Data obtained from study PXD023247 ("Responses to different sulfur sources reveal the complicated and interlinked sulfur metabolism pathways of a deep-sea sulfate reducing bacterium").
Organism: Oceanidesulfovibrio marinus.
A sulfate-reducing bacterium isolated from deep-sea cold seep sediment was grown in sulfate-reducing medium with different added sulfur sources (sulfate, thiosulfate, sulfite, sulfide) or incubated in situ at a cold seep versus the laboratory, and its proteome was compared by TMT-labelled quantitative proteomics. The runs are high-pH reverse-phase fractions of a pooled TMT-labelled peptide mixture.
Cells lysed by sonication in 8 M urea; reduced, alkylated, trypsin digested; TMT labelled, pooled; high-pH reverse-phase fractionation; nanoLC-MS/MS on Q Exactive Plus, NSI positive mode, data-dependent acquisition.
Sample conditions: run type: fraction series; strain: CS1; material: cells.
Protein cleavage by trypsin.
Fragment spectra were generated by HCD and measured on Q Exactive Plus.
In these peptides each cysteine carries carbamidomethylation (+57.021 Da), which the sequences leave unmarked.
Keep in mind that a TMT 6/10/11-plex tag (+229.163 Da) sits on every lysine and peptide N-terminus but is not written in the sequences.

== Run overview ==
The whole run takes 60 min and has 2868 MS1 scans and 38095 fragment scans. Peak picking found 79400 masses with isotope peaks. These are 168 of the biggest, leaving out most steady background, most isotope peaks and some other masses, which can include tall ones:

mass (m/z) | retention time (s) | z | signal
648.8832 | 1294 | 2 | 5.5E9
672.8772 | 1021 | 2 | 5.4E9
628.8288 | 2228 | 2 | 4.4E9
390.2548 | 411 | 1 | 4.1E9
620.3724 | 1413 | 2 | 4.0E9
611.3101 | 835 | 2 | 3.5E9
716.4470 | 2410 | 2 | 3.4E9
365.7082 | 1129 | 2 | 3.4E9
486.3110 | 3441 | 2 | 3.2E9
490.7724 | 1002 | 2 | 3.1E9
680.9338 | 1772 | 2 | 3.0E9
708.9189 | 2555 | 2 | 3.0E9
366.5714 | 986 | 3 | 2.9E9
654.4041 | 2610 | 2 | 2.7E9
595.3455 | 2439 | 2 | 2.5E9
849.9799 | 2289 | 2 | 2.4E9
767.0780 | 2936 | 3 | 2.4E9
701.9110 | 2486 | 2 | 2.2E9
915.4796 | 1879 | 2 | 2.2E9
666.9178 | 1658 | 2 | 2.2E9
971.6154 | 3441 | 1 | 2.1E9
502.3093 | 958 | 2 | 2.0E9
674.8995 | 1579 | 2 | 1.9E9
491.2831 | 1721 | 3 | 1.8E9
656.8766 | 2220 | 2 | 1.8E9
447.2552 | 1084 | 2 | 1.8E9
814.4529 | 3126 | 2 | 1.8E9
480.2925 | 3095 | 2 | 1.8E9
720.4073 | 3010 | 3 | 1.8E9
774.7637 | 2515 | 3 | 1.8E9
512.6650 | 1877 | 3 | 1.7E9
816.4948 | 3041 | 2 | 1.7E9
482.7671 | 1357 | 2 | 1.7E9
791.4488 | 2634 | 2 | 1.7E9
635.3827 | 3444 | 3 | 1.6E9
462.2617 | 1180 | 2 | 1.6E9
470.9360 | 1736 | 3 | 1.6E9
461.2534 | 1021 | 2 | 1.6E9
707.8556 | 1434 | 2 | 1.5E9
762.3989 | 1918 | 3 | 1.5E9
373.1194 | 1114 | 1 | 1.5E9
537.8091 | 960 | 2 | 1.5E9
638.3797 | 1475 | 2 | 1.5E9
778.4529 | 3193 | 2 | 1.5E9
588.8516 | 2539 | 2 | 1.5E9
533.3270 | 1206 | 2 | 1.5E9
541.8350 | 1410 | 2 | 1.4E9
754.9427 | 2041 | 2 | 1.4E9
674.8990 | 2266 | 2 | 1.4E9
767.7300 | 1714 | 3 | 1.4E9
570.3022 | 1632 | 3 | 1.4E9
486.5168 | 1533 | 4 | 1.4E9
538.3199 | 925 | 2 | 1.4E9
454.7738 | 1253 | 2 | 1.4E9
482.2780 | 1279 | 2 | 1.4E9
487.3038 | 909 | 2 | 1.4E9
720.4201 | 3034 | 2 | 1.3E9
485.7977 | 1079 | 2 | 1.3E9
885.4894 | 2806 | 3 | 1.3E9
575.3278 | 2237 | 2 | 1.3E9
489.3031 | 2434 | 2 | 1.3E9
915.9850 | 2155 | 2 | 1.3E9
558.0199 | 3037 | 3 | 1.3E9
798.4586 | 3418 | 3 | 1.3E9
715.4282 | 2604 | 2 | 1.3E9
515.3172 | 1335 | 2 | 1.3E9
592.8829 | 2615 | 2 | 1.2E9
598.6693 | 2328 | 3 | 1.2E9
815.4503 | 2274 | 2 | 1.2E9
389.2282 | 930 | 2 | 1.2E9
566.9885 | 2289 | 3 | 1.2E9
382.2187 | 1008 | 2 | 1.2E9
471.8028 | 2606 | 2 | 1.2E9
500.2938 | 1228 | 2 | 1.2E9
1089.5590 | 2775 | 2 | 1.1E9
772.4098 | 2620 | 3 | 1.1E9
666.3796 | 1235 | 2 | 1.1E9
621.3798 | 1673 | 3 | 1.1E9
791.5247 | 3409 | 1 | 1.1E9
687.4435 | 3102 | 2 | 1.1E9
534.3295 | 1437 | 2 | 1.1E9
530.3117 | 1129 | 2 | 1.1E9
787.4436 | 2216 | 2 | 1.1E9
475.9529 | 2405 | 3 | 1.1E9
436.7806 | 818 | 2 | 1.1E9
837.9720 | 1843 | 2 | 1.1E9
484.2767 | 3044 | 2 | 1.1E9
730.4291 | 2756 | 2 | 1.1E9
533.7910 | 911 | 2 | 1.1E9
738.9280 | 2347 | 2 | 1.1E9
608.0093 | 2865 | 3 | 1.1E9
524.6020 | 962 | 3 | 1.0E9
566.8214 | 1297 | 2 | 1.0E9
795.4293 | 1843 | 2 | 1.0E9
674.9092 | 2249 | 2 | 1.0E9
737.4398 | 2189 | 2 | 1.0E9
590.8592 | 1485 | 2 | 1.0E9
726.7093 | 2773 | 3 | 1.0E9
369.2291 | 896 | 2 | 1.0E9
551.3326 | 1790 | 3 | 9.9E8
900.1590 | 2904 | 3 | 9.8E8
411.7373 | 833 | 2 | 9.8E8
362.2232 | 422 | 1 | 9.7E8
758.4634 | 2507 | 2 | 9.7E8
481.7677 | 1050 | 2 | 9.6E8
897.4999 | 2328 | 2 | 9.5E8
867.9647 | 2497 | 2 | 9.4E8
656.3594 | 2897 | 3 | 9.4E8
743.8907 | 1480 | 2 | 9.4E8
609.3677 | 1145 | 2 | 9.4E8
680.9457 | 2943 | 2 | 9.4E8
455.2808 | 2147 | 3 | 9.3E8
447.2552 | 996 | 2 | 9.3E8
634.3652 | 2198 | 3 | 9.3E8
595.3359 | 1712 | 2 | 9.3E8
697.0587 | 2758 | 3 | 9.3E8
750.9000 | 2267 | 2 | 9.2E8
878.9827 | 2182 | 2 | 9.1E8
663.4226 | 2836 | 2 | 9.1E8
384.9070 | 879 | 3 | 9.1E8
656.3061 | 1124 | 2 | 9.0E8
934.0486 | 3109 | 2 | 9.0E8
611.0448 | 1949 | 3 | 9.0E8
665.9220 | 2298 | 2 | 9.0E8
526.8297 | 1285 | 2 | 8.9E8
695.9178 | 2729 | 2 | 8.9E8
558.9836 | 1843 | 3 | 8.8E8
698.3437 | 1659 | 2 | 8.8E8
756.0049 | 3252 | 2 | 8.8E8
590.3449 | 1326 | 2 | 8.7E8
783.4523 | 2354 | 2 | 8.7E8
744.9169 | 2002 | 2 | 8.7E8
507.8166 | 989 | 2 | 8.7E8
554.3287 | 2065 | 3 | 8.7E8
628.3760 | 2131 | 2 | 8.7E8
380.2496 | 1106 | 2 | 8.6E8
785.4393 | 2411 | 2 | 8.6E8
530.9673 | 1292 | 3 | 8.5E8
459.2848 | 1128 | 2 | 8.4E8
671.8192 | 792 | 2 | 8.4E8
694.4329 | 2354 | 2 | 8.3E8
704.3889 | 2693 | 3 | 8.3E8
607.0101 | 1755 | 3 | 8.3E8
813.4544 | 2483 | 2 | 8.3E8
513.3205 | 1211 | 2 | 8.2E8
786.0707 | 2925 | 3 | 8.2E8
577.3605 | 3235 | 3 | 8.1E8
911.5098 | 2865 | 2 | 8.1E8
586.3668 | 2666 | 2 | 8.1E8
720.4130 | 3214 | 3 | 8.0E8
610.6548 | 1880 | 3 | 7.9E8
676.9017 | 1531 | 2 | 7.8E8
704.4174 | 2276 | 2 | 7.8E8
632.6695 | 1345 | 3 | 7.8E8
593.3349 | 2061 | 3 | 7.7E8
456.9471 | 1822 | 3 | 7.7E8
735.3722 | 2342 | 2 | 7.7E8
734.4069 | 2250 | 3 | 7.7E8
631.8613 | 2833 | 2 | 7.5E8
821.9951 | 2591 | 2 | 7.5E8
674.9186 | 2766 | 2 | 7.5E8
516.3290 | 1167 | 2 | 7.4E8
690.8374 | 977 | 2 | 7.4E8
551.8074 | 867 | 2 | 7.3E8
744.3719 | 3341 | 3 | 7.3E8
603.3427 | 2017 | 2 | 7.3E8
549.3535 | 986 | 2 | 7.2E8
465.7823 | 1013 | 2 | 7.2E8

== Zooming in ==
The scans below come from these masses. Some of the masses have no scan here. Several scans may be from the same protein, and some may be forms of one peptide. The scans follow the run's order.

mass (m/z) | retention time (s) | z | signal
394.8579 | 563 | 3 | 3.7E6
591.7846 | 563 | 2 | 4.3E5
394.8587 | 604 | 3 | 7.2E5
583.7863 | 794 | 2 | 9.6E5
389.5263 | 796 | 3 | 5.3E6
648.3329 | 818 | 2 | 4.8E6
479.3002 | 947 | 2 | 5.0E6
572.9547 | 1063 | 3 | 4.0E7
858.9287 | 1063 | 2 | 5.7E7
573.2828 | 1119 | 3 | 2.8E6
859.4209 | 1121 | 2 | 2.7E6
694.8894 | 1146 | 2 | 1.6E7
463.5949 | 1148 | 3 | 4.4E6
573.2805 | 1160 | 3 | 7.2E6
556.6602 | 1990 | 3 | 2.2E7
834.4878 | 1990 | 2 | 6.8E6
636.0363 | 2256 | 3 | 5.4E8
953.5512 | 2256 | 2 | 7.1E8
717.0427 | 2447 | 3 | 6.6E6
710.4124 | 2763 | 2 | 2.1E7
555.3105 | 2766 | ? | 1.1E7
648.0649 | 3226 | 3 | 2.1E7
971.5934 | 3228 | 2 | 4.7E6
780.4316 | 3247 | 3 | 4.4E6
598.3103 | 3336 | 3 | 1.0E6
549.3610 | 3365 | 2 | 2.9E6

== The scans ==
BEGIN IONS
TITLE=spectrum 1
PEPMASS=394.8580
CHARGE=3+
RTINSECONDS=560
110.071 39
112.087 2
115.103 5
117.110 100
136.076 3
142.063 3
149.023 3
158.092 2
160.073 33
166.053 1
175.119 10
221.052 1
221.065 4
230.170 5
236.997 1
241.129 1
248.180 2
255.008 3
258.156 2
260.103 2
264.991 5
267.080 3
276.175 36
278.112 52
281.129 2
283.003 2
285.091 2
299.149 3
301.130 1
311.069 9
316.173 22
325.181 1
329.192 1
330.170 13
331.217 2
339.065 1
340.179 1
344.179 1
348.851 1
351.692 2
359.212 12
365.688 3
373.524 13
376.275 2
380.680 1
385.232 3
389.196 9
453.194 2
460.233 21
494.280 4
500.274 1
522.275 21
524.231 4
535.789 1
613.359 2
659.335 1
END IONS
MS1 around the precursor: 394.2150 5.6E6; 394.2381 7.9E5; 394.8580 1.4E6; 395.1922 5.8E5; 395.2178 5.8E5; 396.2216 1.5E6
Possible identities:
  EYHAM[Oxidation]MR - 0.75
  EYHAMM[Oxidation]R - 0.25
Identified fragments, taking the likeliest candidate: 175.12 (y1), 453.19 (y3), 524.23 (y4), 359.21 (b1), 522.28 (b2), 659.34 (b3), 330.17 (b3 2+), 365.69 (b4 2+), 158.09 (y1-NH3), 389.20 (y3-CH4SO), 460.23 (y4-CH4SO), 331.22 (a1), 494.28 (a2), 373.52 (precursor-CH4SO 3+), 110.07 (Imm-H), 112.09 (Imm-R-NH3), 136.08 (Imm-Y), 230.17 (tag ion)

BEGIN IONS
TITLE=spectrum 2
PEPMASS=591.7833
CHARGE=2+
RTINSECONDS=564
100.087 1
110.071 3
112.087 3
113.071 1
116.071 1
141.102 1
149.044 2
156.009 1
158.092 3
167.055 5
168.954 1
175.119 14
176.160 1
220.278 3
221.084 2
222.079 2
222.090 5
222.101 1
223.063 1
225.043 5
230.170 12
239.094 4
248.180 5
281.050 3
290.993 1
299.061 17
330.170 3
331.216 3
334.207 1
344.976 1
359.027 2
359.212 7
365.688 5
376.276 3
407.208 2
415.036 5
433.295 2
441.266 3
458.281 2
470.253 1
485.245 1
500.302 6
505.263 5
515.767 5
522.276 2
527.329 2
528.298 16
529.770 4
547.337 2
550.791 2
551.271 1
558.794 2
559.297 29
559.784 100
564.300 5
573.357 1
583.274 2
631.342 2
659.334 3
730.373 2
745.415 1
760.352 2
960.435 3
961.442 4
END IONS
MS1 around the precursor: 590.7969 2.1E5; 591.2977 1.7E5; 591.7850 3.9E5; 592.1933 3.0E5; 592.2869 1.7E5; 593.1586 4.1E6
Possible identities:
  EYHAM[Oxidation]MR - 0.50
  EYHAMM[Oxidation]R - 0.40
Identified fragments, taking the likeliest candidate: 175.12 (y1), 359.21 (b1), 522.28 (b2), 659.33 (b3), 730.37 (b4), 365.69 (b4 2+), 158.09 (y1-NH3), 760.35 (y6-CH4SO), 331.22 (a1), 631.34 (a3), 559.78 (precursor-CH4SO 2+), 583.27 (precursor-NH3 2+), 110.07 (Imm-H), 112.09 (Imm-R-NH3), 230.17 (tag ion)

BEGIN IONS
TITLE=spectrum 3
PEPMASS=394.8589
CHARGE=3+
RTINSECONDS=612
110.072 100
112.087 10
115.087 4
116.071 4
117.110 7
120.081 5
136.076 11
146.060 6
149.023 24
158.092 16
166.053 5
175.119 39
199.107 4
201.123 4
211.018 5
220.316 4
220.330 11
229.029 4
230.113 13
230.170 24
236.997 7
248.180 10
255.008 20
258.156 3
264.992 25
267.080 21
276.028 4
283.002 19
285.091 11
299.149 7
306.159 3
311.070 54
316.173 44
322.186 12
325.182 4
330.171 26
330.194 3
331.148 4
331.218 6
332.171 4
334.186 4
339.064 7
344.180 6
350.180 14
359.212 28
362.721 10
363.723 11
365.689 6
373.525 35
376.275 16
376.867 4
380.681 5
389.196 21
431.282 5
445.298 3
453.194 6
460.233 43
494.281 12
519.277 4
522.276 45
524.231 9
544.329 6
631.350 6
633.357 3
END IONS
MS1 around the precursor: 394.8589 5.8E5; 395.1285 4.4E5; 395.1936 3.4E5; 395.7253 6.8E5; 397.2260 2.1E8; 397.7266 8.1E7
Possible identities:
  EYHAM[Oxidation]MR - 0.95
  EYHAMM[Oxidation]R - 0.05
Identified fragments, taking the likeliest candidate: 175.12 (y1), 306.16 (y2), 453.19 (y3), 524.23 (y4), 331.15 (y5 2+), 359.21 (b1), 522.28 (b2), 330.17 (b3 2+), 365.69 (b4 2+), 158.09 (y1-NH3), 389.20 (y3-CH4SO), 460.23 (y4-CH4SO), 299.15 (y5-CH4SO 2+), 331.22 (a1), 494.28 (a2), 373.53 (precursor-CH4SO 3+), 110.07 (Imm-H), 112.09 (Imm-R-NH3), 136.08 (Imm-Y), 230.17 (tag ion)

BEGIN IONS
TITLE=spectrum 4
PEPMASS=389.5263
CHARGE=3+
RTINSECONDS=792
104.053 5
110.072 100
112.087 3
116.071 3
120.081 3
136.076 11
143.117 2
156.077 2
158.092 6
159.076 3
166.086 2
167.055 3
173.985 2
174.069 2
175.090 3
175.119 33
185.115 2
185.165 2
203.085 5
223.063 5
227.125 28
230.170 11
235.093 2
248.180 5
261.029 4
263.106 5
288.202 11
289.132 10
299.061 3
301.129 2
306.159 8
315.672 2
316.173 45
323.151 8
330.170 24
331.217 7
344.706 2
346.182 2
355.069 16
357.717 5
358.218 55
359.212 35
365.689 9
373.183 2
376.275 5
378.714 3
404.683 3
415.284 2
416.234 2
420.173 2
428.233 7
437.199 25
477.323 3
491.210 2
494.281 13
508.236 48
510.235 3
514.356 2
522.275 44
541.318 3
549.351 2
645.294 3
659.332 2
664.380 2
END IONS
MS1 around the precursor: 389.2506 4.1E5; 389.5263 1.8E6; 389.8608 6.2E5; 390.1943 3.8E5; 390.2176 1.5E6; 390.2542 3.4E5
Against scan 3, this peptide measures about 16.00 Da lighter. Shared peaks include that scan's b1, b2, b3 2+, b4 2+, y1 and y2. Moved by the same mass, divided by the ion's charge: scan 3's y3 to 437.20, y4 to 508.24, y5 2+ to 323.15.
Possible identities:
  EYHAMMR - 0.99
Identified fragments: 175.12 (y1), 306.16 (y2), 437.20 (y3), 508.24 (y4), 645.29 (y5), 323.15 (y5 2+), 404.68 (y6 2+), 359.21 (b1), 522.28 (b2), 659.33 (b3), 330.17 (b3 2+), 365.69 (b4 2+), 158.09 (y1-NH3), 289.13 (y2-NH3), 420.17 (y3-NH3), 491.21 (y4-NH3), 331.22 (a1), 494.28 (a2), 175.09 (int(AM-CO)), 203.09 (int(AM)), 301.13 (int(YH)), 104.05 (Imm-M), 110.07 (Imm-H), 112.09 (Imm-R-NH3), 136.08 (Imm-Y), 230.17 (tag ion)

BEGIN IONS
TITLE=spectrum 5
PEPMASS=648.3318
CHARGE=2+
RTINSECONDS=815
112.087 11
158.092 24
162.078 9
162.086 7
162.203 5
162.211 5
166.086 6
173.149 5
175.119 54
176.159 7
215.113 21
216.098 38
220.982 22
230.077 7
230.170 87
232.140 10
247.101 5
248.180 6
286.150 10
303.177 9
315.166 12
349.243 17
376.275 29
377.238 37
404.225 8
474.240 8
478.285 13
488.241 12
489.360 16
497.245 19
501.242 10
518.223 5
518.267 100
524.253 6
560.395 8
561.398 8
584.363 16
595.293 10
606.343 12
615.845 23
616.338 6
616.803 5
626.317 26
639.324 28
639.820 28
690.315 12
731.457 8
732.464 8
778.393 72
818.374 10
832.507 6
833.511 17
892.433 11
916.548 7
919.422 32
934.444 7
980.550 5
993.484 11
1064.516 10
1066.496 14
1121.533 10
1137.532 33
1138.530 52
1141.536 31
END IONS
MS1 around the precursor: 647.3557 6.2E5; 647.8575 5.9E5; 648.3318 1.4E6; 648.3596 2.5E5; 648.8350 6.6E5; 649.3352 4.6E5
Possible identities:
  FTQGDNTAGR - 0.99
Identified fragments: 175.12 (y1), 232.14 (y2), 303.18 (y3), 404.23 (y4), 518.27 (y5), 690.32 (y7), 818.37 (y8), 919.42 (y9), 377.24 (b1), 478.29 (b2), 606.34 (b3), 778.39 (b5), 892.43 (b6), 993.48 (b7), 1064.52 (b8), 1121.53 (b9), 158.09 (y1-NH3), 215.11 (y2-NH3), 286.15 (y3-NH3), 501.24 (y5-NH3), 349.24 (a1), 639.32 (precursor-H2O 2+), 639.82 (precursor-NH3 2+), 216.10 (int(NT)), 230.08 (int(DN)), 112.09 (Imm-R-NH3), 230.17 (tag ion)

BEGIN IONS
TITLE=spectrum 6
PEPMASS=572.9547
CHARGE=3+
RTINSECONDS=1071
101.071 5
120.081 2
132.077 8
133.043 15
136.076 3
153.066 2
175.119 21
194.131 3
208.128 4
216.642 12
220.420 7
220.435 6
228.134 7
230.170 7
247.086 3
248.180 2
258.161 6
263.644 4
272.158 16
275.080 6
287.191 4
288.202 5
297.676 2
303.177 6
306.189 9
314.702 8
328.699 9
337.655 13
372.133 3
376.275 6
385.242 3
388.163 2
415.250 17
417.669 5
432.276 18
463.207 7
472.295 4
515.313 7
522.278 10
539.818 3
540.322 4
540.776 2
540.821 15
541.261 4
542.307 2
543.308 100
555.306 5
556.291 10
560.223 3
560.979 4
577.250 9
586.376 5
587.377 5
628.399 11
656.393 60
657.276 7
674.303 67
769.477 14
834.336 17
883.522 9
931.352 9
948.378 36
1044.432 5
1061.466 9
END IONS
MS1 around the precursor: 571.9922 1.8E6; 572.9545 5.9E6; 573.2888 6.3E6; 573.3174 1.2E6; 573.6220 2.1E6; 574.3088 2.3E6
Possible identities:
  GQQILNCPNCQR - 0.99
Identified fragments: 175.12 (y1), 303.18 (y2), 463.21 (y3), 577.25 (y4), 674.30 (y5), 337.66 (y5 2+), 834.34 (y6), 417.67 (y6 2+), 948.38 (y7), 1061.47 (y8), 287.19 (b1), 415.25 (b2), 543.31 (b3), 656.39 (b4), 769.48 (b5), 883.52 (b6), 560.22 (y4-NH3), 657.28 (y5-NH3), 931.35 (y7-NH3), 1044.43 (y8-NH3), 515.31 (a3), 628.40 (a4), 228.13 (int(LN)), 247.09 (int(NC-CO)), 275.08 (int(NC)), 372.13 (int(NCP)), 388.16 (int(LNC)), 101.07 (Imm-Q), 133.04 (Imm-C(cam)), 230.17 (tag ion)

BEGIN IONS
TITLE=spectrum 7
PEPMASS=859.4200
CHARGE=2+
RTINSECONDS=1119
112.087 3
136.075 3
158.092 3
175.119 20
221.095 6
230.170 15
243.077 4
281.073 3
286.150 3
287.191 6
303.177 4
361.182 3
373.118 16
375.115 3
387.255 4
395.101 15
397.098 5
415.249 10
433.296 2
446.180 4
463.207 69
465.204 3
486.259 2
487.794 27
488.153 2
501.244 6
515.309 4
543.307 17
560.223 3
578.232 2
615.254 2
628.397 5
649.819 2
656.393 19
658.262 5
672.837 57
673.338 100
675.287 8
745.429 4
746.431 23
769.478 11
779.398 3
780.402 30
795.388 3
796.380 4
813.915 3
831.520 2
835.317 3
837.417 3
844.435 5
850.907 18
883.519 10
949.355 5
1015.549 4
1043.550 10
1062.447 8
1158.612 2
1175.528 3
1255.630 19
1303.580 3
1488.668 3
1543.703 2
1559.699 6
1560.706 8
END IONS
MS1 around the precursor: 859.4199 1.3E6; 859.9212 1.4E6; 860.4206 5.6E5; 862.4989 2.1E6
Against scan 6, this peptide measures about 0.98 Da heavier. Shared peaks include that scan's b2, b3, b4, b5, b6, y1, y2 and y3. Shifted by that mass: scan 6's y4 to 578.23, y5 to 675.29, y6 to 835.32, y7 to 949.36, y8 to 1062.45.
Possible identities:
  GQQILNCPN[Deamidated]CQR - 0.99
Identified fragments: 175.12 (y1), 303.18 (y2), 463.21 (y3), 578.23 (y4), 675.29 (y5), 835.32 (y6), 949.36 (y7), 1062.45 (y8), 1175.53 (y9), 1303.58 (y10), 287.19 (b1), 415.25 (b2), 543.31 (b3), 656.39 (b4), 769.48 (b5), 883.52 (b6), 1043.55 (b7), 1255.63 (b9), 1543.70 (b11), 158.09 (y1-NH3), 286.15 (y2-NH3), 446.18 (y3-NH3), 560.22 (y4-H2O), 658.26 (y5-NH3), 387.26 (a2), 515.31 (a3), 628.40 (a4), 1015.55 (a7), 850.91 (precursor-NH3 2+), 373.12 (int(CPN[Deamidated])), 112.09 (Imm-R-NH3), 230.17 (tag ion)

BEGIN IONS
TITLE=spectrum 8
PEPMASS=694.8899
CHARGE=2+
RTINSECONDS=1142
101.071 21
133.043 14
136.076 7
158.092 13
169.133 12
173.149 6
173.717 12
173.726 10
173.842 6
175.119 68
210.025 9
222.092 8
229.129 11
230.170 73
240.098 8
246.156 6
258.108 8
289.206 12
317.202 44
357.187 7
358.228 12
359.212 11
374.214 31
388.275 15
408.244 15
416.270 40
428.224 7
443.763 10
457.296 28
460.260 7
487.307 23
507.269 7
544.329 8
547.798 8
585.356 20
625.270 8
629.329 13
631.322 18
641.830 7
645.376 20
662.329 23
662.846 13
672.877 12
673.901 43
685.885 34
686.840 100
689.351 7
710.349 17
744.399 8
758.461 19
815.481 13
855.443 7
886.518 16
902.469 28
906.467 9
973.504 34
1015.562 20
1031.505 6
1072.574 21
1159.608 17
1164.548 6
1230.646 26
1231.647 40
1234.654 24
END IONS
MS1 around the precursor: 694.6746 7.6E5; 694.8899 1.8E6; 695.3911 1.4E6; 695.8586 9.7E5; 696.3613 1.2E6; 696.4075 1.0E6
Possible identities:
  SVAGTIGAEQAR - 0.99
Identified fragments: 175.12 (y1), 246.16 (y2), 374.21 (y3), 631.32 (y6), 744.40 (y7), 902.47 (y9), 973.50 (y10), 1072.57 (y11), 317.20 (b1), 416.27 (b2), 487.31 (b3), 544.33 (b4), 645.38 (b5), 758.46 (b6), 815.48 (b7), 886.52 (b8), 1015.56 (b9), 158.09 (y1-NH3), 229.13 (y2-NH3), 357.19 (y3-NH3), 289.21 (a1), 388.28 (a2), 685.89 (precursor-H2O 2+), 240.10 (int(EQ-H2O)), 258.11 (int(EQ)), 101.07 (Imm-Q), 230.17 (tag ion)

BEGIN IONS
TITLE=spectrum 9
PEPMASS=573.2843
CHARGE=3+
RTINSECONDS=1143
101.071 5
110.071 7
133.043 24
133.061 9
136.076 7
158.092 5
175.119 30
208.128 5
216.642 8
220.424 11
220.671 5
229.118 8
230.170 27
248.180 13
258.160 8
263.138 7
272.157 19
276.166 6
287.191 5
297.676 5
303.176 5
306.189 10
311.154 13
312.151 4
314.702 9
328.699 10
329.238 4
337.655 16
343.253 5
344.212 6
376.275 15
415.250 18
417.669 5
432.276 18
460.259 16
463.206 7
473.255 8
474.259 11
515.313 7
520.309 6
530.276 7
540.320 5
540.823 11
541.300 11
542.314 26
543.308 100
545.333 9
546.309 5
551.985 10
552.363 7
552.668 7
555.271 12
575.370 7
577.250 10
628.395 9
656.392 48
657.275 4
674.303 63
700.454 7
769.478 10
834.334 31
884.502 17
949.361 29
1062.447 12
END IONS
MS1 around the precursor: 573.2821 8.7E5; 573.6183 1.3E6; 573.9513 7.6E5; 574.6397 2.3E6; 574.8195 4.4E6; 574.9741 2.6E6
Same neutral mass as scan 7, at another charge and at about the same time. A modification may sit on another residue here, which would move the fragments between the two sites. Recurring here: that scan's b3, b4, b5, y1, y2, y3, y7 and y8.
Possible identities:
  GQQILN[Deamidated]CPNCQR - 0.99
Identified fragments: 175.12 (y1), 303.18 (y2), 463.21 (y3), 577.25 (y4), 674.30 (y5), 337.66 (y5 2+), 834.33 (y6), 417.67 (y6 2+), 949.36 (y7), 1062.45 (y8), 287.19 (b1), 415.25 (b2), 543.31 (b3), 656.39 (b4), 769.48 (b5), 884.50 (b6), 158.09 (y1-NH3), 657.28 (y5-NH3), 515.31 (a3), 628.40 (a4), 229.12 (int(LN[Deamidated])), 101.07 (Imm-Q), 133.04 (Imm-C(cam)), 230.17 (tag ion)

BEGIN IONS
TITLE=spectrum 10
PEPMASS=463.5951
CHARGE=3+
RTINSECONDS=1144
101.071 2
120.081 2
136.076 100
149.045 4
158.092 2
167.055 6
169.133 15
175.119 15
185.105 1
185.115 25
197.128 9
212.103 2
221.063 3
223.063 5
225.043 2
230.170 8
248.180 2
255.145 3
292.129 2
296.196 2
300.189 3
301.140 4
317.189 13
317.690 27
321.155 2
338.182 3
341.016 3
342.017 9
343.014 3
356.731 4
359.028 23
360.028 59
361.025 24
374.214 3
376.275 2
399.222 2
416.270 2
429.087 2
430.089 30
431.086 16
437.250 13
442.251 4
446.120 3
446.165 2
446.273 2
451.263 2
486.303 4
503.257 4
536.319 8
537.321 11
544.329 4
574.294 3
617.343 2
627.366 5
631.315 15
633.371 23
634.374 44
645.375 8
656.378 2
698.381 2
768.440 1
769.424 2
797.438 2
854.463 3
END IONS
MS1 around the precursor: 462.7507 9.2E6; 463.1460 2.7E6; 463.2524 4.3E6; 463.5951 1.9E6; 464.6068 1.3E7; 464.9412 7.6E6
Same neutral mass as scan 8, in a different charge state and at about the same time. The peaks in common include that scan's b2, b4, b5, y1, y3 and y6.
Possible identities:
  SVAGTIGAEQAR - 0.90
Identified fragments: 175.12 (y1), 374.21 (y3), 503.26 (y4), 574.29 (y5), 631.32 (y6), 416.27 (b2), 544.33 (b4), 645.38 (b5), 158.09 (y1-NH3), 627.37 (b5-H2O), 101.07 (Imm-Q), 230.17 (tag ion)

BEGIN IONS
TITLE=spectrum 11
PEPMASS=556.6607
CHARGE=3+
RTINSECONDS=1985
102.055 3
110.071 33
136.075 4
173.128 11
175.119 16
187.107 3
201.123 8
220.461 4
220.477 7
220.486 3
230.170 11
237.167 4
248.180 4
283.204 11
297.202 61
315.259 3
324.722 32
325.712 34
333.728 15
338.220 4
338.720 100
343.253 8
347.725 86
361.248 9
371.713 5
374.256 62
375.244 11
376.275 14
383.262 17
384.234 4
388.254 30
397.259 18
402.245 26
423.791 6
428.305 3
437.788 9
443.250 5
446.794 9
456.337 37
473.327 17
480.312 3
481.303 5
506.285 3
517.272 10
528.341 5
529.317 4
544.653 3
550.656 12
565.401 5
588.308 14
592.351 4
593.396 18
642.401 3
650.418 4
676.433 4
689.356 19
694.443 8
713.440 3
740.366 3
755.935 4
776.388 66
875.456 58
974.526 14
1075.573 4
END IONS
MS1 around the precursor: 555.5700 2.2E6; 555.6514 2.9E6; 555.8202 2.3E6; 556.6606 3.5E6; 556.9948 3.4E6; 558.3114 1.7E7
Possible identities:
  ILHTVVSTADQVR - 0.99
Identified fragments: 175.12 (y1), 402.25 (y3), 517.27 (y4), 588.31 (y5), 689.36 (y6), 776.39 (y7), 875.46 (y8), 974.53 (y9), 1075.57 (y10), 343.25 (b1), 456.34 (b2), 593.40 (b3), 297.20 (b3 2+), 694.44 (b4), 347.73 (b4 2+), 397.26 (b5 2+), 446.79 (b6 2+), 384.23 (y3-H2O), 676.43 (b4-H2O), 338.72 (b4-H2O 2+), 388.25 (b5-H2O 2+), 437.79 (b6-H2O 2+), 481.30 (b7-H2O 2+), 315.26 (a1), 565.40 (a3), 550.66 (precursor-H2O 3+), 173.13 (int(TV-CO)), 187.11 (int(VS)), 201.12 (int(TV)), 110.07 (Imm-H), 230.17 (tag ion)

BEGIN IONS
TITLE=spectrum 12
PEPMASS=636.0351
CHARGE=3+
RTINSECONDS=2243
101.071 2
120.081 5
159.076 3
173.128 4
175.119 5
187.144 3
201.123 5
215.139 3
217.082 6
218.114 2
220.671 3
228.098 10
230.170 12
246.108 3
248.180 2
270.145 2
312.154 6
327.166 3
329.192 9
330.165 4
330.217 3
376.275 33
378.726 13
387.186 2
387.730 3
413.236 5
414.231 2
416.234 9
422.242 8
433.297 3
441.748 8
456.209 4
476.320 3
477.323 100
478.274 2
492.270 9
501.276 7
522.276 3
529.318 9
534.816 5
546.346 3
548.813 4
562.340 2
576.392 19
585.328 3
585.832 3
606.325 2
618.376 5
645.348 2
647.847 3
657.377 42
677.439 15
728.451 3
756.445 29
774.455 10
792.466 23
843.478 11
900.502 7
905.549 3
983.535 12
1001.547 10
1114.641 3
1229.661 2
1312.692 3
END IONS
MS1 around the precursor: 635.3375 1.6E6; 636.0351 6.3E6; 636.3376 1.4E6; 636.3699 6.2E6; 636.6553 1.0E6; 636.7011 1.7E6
Possible identities:
  ADIQVSGTLDTVTK - 0.99
Identified fragments: 376.28 (y1), 477.32 (y2), 576.39 (y3), 677.44 (y4), 792.47 (y5), 905.55 (y6), 416.23 (b2), 529.32 (b3), 657.38 (b4), 756.45 (b5), 843.48 (b6), 900.50 (b7), 1001.55 (b8), 1229.66 (b10), 330.22 (y4-H2O 2+), 774.46 (y5-H2O), 387.73 (y5-H2O 2+), 983.54 (b8-H2O), 1312.69 (b11-H2O), 728.45 (a5), 159.08 (int(GT)), 173.13 (int(TV-CO)), 187.14 (int(TL-CO)), 201.12 (int(TV)), 215.14 (int(TL)), 217.08 (int(DT)), 228.10 (int(SGT-H2O)), 246.11 (int(SGT)), 312.15 (int(TLD-H2O)), 330.17 (int(TLD)), 387.19 (int(GTLD)), 101.07 (Imm-Q), 230.17 (tag ion)

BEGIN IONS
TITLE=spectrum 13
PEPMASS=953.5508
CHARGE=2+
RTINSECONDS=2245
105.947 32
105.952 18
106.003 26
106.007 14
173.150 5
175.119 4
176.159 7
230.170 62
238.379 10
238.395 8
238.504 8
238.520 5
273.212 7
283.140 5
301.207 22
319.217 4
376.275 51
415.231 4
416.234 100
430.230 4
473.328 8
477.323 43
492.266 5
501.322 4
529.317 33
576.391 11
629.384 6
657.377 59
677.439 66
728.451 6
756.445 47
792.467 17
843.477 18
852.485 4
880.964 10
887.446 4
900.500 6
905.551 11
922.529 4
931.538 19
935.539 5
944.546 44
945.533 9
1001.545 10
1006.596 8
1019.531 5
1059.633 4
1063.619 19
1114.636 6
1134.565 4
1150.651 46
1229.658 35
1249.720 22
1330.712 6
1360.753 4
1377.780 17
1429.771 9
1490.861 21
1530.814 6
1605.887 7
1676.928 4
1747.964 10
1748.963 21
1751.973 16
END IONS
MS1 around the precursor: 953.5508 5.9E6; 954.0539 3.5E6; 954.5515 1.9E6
The same neutral mass as scan 12, in a different charge state and at about the same time. The peaks in common include scan 12's b8, b10, y1, y2, y3, y4, y5 and y6.
Possible identities:
  ADIQVSGTLDTVTK - 0.99
Identified fragments: 376.28 (y1), 477.32 (y2), 576.39 (y3), 677.44 (y4), 792.47 (y5), 905.55 (y6), 1006.60 (y7), 1063.62 (y8), 1150.65 (y9), 1249.72 (y10), 1377.78 (y11), 1490.86 (y12), 1605.89 (y13), 301.21 (b1), 416.23 (b2), 529.32 (b3), 657.38 (b4), 756.45 (b5), 843.48 (b6), 900.50 (b7), 1001.55 (b8), 1114.64 (b9), 1229.66 (b10), 1330.71 (b11), 1429.77 (b12), 1530.81 (b13), 1360.75 (y11-NH3), 273.21 (a1), 501.32 (a3), 629.38 (a4), 728.45 (a5), 944.55 (precursor-H2O 2+), 230.17 (tag ion)

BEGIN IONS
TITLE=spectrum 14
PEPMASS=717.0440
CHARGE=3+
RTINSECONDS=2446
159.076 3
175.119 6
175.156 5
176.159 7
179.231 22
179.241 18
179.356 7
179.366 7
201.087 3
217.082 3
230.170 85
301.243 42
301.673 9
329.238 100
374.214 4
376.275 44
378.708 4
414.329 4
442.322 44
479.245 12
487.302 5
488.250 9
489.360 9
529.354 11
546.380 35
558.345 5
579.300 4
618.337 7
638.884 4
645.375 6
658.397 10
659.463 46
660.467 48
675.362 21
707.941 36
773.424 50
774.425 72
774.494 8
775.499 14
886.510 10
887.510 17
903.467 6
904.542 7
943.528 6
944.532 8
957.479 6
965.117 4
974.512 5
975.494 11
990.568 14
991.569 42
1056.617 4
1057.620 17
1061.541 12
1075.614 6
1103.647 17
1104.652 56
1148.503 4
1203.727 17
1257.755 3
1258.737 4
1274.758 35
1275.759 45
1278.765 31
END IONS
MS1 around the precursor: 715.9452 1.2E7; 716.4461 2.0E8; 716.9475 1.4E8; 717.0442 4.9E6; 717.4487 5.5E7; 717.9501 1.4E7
Possible identities:
  AVSASENSLSAEVGMLQAR - 0.95
Identified fragments: 175.12 (y1), 374.21 (y3), 618.34 (y5), 675.36 (y6), 903.47 (y8), 974.51 (y9), 1061.54 (y10), 487.30 (b3), 558.35 (b4), 645.38 (b5), 774.43 (b6), 975.49 (b8), 479.25 (y9-NH3 2+), 579.30 (y11-NH3 2+), 957.48 (b8-H2O), 230.17 (tag ion)
Probably mixed in: VISEDIGLK, 2+, precursor 716.45. Ions: 376.28 (y1), 442.32 (b2), 489.36 (y2), 529.35 (b3), 546.38 (y3), 658.40 (b4), 659.46 (y4), 773.42 (b5), 774.49 (y5), 886.51 (b6), 943.53 (b7), 990.57 (y7), 1056.62 (b8), 1103.65 (y8)

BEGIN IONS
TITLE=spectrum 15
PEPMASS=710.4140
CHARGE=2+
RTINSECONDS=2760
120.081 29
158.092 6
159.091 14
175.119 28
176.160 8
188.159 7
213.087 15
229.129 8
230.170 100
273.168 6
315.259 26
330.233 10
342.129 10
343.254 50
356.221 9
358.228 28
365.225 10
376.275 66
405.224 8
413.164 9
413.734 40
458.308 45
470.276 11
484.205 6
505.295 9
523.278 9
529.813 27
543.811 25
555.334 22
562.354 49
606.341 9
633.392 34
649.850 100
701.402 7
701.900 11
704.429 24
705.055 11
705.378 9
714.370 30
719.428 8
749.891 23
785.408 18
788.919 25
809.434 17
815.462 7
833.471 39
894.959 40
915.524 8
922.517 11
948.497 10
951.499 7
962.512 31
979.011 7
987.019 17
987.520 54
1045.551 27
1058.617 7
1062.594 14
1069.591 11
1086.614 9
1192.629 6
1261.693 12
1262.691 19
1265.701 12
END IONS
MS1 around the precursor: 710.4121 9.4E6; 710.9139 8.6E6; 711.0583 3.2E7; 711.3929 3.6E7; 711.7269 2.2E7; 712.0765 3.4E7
Possible identities:
  QFTLQDLVAR - 0.99
Identified fragments: 175.12 (y1), 458.31 (y4), 915.52 (y8), 1062.59 (y9), 358.23 (b1), 505.30 (b2), 606.34 (b3), 719.43 (b4), 962.51 (b6), 158.09 (y1-NH3), 229.13 (y2-NH3), 330.23 (a1), 701.90 (precursor-NH3 2+), 120.08 (Imm-F), 230.17 (tag ion)
Probably mixed in: LPDRDLFPDEAAWK, 3+, precursor 711.06. Ions: 376.28 (y1), 555.33 (b3), 562.35 (y2), 633.39 (y3), 704.43 (y4), 833.47 (y5), 948.50 (y6), 1045.55 (y7), 1086.61 (b7)

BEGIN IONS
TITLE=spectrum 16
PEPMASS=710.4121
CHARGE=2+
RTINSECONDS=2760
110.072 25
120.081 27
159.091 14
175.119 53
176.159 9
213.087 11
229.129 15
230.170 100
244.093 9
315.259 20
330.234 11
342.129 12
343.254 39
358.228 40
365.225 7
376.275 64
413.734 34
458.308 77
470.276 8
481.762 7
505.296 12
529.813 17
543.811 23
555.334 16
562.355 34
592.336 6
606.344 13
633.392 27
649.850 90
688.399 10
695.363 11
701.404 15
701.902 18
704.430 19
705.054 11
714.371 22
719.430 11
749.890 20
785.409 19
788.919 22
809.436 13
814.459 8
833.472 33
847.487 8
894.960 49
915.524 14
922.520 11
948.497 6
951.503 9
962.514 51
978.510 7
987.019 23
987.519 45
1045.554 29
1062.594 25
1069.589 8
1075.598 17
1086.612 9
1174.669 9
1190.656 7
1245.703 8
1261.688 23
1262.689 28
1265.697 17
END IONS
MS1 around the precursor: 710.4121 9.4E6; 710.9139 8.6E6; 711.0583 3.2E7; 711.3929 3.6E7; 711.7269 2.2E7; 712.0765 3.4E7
Same precursor as scan 15 and at about the same time. The peaks in common include scan 15's b2, b3, b4, b6, y1, y4, y8 and y9.
Possible identities:
  QFTLQDLVAR - 0.99
Identified fragments: 175.12 (y1), 458.31 (y4), 915.52 (y8), 1062.59 (y9), 358.23 (b1), 505.30 (b2), 606.34 (b3), 719.43 (b4), 847.49 (b5), 962.51 (b6), 1075.60 (b7), 1174.67 (b8), 1245.70 (b9), 229.13 (y2-NH3), 330.23 (a1), 701.90 (precursor-NH3 2+), 120.08 (Imm-F), 230.17 (tag ion)
Probably mixed in: LPDRDLFPDEAAWK, 3+, precursor 711.06. Ions: 376.28 (y1), 555.33 (b3), 562.36 (y2), 633.39 (y3), 704.43 (y4), 833.47 (y5), 948.50 (y6), 1045.55 (y7), 1086.61 (b7)

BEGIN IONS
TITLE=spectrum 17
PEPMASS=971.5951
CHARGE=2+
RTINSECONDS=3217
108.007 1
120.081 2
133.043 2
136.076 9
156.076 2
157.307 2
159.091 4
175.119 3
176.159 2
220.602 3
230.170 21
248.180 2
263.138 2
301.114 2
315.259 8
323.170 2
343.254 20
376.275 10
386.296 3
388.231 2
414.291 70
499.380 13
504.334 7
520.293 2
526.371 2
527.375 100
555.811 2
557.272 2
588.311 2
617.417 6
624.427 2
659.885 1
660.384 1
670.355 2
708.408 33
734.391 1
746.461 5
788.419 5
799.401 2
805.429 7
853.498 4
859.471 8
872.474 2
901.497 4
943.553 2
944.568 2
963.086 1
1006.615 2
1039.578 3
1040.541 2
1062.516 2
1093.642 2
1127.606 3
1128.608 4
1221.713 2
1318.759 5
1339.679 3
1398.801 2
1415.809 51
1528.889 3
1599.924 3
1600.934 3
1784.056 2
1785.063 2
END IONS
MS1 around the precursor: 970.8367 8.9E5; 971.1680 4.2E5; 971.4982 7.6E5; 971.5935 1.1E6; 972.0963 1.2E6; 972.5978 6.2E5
Possible identities:
  IAIPPQSFIELQK - 0.99
Identified fragments: 376.28 (y1), 504.33 (y2), 617.42 (y3), 746.46 (y4), 1006.62 (y6), 1093.64 (y7), 1221.71 (y8), 1318.76 (y9), 659.89 (y9 2+), 1415.81 (y10), 708.41 (y10 2+), 1528.89 (y11), 1599.92 (y12), 343.25 (b1), 414.29 (b2), 527.38 (b3), 624.43 (b4), 315.26 (a1), 386.30 (a2), 499.38 (a3), 963.09 (precursor-NH3 2+), 323.17 (int(PPQ)), 557.27 (int(PPQSF)), 670.36 (int(PPQSFI)), 120.08 (Imm-F), 230.17 (tag ion), 660.38 (y9 2+ isotope), 1600.93 (y12 isotope)

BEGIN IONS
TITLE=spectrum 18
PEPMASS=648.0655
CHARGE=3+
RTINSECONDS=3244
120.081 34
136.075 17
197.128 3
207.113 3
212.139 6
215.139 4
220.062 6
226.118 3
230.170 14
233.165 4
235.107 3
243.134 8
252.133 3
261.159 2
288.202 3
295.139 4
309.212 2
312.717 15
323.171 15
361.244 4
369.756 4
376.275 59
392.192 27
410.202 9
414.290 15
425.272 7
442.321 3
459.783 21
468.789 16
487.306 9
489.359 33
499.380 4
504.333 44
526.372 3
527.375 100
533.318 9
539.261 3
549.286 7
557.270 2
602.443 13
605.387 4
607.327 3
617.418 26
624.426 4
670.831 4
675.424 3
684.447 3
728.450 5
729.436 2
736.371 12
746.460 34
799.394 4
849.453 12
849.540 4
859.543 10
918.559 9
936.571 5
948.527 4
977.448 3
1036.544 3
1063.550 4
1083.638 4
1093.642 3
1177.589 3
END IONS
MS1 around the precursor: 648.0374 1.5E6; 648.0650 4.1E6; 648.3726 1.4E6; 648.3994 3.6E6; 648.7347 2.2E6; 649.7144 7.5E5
Same neutral mass as scan 17, at another charge and at about the same time. Recurring here: that scan's b2, b3, b4, y1, y2, y3, y4 and y7.
Possible identities:
  IAIPPQSFIELQK - 0.99
Identified fragments: 376.28 (y1), 504.33 (y2), 617.42 (y3), 309.21 (y3 2+), 746.46 (y4), 859.54 (y5), 1093.64 (y7), 414.29 (b2), 527.38 (b3), 624.43 (b4), 849.54 (b6), 936.57 (b7), 1083.64 (b8), 487.31 (y2-NH3), 728.45 (y4-H2O), 729.44 (y4-NH3), 918.56 (b7-H2O), 499.38 (a3), 207.11 (int(SF-CO)), 215.14 (int(IE-CO)), 226.12 (int(PQ)), 233.17 (int(FI-CO)), 235.11 (int(SF)), 243.13 (int(IE)), 261.16 (int(FI)), 323.17 (int(PPQ)), 410.20 (int(PPQS)), 557.27 (int(PPQSF)), 120.08 (Imm-F), 230.17 (tag ion)

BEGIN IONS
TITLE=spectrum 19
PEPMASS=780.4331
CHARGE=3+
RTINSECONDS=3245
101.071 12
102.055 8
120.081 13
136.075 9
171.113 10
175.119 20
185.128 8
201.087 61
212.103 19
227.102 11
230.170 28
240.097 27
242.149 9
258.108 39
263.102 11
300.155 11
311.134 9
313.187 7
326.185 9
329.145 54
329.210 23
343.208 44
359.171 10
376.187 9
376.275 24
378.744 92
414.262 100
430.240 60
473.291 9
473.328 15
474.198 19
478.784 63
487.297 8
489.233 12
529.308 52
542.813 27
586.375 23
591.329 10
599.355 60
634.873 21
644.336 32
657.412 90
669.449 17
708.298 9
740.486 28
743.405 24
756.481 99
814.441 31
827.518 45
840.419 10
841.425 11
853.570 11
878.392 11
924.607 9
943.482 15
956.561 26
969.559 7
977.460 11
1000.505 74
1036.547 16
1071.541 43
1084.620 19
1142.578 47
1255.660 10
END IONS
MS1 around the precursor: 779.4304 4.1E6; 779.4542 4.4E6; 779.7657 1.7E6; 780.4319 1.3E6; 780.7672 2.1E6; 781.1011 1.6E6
Possible identities:
  ATALAVAEQLAAGEAVDVSPAR - 0.99
Identified fragments: 175.12 (y1), 343.21 (y3), 430.24 (y4), 529.31 (y5), 644.34 (y6), 743.41 (y7), 814.44 (y8), 943.48 (y9), 1000.51 (y10), 1071.54 (y11), 1142.58 (y12), 1255.66 (y13), 473.29 (b3), 586.38 (b4), 657.41 (b5), 756.48 (b6), 827.52 (b7), 956.56 (b8), 1084.62 (b9), 326.19 (y3-NH3), 171.11 (int(AV)), 185.13 (int(AL)), 201.09 (int(AE)), 240.10 (int(EQ-H2O)), 242.15 (int(QL)), 258.11 (int(EQ)), 300.16 (int(VAE)), 311.13 (int(AEQ-H2O)), 313.19 (int(QLA)), 329.15 (int(AEQ)), 101.07 (Imm-Q), 102.06 (Imm-E), 230.17 (tag ion)

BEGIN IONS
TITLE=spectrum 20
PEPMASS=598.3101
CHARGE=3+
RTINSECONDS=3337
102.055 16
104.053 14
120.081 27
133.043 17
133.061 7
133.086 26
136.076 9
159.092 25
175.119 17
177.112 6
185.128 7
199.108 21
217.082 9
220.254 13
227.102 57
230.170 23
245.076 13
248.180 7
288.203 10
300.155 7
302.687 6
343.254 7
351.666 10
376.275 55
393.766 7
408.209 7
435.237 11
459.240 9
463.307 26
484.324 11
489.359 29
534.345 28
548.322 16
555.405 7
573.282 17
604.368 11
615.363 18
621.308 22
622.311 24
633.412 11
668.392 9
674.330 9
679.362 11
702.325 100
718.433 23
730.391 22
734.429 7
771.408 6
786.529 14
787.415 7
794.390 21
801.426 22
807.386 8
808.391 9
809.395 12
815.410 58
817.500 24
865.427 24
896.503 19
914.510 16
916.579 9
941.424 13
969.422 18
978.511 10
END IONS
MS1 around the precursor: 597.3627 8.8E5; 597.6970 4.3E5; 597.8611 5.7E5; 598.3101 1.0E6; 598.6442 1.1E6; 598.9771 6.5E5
Possible identities:
  NDNELLADMLM[Oxidation]LR - 0.99
Identified fragments: 175.12 (y1), 288.20 (y2), 435.24 (y3), 548.32 (y4), 679.36 (y5), 794.39 (y6), 865.43 (y7), 978.51 (y8), 459.24 (b2), 573.28 (b3), 702.33 (b4), 815.41 (b5), 484.32 (y4-CH4SO), 615.36 (y5-CH4SO), 730.39 (y6-CH4SO), 801.43 (y7-CH4SO), 914.51 (y8-CH4SO), 674.33 (a4), 787.42 (a5), 300.16 (int(LAD)), 102.06 (Imm-E), 104.05 (Imm-M), 230.17 (tag ion)

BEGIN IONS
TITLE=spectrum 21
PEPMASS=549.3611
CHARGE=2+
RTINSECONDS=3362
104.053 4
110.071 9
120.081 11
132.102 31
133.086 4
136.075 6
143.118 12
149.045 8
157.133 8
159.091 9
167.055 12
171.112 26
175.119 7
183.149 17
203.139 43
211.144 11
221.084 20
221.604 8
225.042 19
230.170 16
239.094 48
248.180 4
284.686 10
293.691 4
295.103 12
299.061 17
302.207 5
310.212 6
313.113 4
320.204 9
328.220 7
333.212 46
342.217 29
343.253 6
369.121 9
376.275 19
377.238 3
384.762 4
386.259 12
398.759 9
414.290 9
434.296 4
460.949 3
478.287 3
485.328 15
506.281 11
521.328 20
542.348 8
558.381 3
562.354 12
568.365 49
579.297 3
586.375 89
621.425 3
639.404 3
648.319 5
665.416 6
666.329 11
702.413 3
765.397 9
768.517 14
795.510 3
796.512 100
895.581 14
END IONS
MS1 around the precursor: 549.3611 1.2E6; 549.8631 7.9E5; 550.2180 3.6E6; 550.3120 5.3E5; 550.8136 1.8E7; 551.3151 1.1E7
Possible identities:
  LAATPIVAL - 0.99
Identified fragments: 132.10 (y1), 203.14 (y2), 302.21 (y3), 343.25 (b1), 414.29 (b2), 485.33 (b3), 586.38 (b4), 796.51 (b6), 895.58 (b7), 568.37 (b4-H2O), 665.42 (b5-H2O), 558.38 (a4), 768.52 (a6), 310.21 (int(PIV)), 230.17 (tag ion)

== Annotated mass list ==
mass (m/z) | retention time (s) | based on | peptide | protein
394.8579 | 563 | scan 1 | EYHAM[Oxidation]MR (site uncertain) | C4-type zinc ribbon domain-containing protein (A0A6P1ZM74)
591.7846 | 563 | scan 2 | EYHAM[Oxidation]MR (site uncertain) | C4-type zinc ribbon domain-containing protein (A0A6P1ZM74)
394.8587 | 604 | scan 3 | EYHAM[Oxidation]MR (site uncertain) | C4-type zinc ribbon domain-containing protein (A0A6P1ZM74)
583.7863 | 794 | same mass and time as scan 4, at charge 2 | EYHAMMR | C4-type zinc ribbon domain-containing protein (A0A6P1ZM74)
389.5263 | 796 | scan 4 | EYHAMMR | C4-type zinc ribbon domain-containing protein (A0A6P1ZM74)
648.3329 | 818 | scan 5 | FTQGDNTAGR | histidine kinase (A0ABX6NLI4)
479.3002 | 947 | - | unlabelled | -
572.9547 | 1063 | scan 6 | GQQILNCPNCQR | C4-type zinc ribbon domain-containing protein (A0A6P1ZM74)
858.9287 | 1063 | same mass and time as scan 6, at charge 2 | GQQILNCPNCQR | C4-type zinc ribbon domain-containing protein (A0A6P1ZM74)
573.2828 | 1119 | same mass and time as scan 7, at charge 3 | GQQILNCPN[Deamidated]CQR | C4-type zinc ribbon domain-containing protein (A0A6P1ZM74)
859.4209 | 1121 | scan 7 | GQQILNCPN[Deamidated]CQR | C4-type zinc ribbon domain-containing protein (A0A6P1ZM74)
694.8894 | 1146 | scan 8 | SVAGTIGAEQAR | histidine kinase (A0ABX6NLI4)
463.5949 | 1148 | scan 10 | SVAGTIGAEQAR | histidine kinase (A0ABX6NLI4)
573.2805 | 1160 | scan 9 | GQQILN[Deamidated]CPNCQR | C4-type zinc ribbon domain-containing protein (A0A6P1ZM74)
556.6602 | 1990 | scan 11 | ILHTVVSTADQVR | Methyl-accepting chemotaxis protein (A0ABX6NDT7)
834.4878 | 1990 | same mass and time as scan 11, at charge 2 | ILHTVVSTADQVR | Methyl-accepting chemotaxis protein (A0ABX6NDT7)
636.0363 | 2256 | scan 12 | ADIQVSGTLDTVTK | Methyl-accepting chemotaxis protein (A0ABX6NDT7)
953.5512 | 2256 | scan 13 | ADIQVSGTLDTVTK | Methyl-accepting chemotaxis protein (A0ABX6NDT7)
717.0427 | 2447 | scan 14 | AVSASENSLSAEVGMLQAR | Methyl-accepting chemotaxis protein (A0ABX6NDT7)
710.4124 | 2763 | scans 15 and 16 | QFTLQDLVAR | histidine kinase (A0ABX6NLI4)
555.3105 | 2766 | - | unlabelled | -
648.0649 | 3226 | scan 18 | IAIPPQSFIELQK | C4-type zinc ribbon domain-containing protein (A0A6P1ZM74)
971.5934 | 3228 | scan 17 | IAIPPQSFIELQK | C4-type zinc ribbon domain-containing protein (A0A6P1ZM74)
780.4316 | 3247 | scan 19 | ATALAVAEQLAAGEAVDVSPAR | histidine kinase (A0ABX6NLI4)
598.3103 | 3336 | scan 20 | NDNELLADMLM[Oxidation]LR | Methyl-accepting chemotaxis protein (A0ABX6NDT7)
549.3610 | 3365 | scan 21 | LAATPIVAL | histidine kinase (A0ABX6NLI4)

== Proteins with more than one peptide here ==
- Scans 1, 2, 3, 4, 6, 7, 9, 17 and 18: 3 peptides of C4-type zinc ribbon domain-containing protein (DQK91_07110, A0A6P1ZM74). These scans cover residues 92-98 and 207-231 of its 265 residues.
- Scans 5, 8, 10, 15, 16, 19 and 21: 5 peptides of histidine kinase (E8L03_20150, A0ABX6NLI4). These scans cover residues 229-238, 511-520, 564-585, 657-665 and 780-791 of its 833 residues.
- Scans 11, 12, 13, 14 and 20: 4 peptides of Methyl-accepting chemotaxis protein (E8L03_07410, A0ABX6NDT7). These scans cover residues 40-58, 152-164, 191-204 and 587-599 of its 662 residues.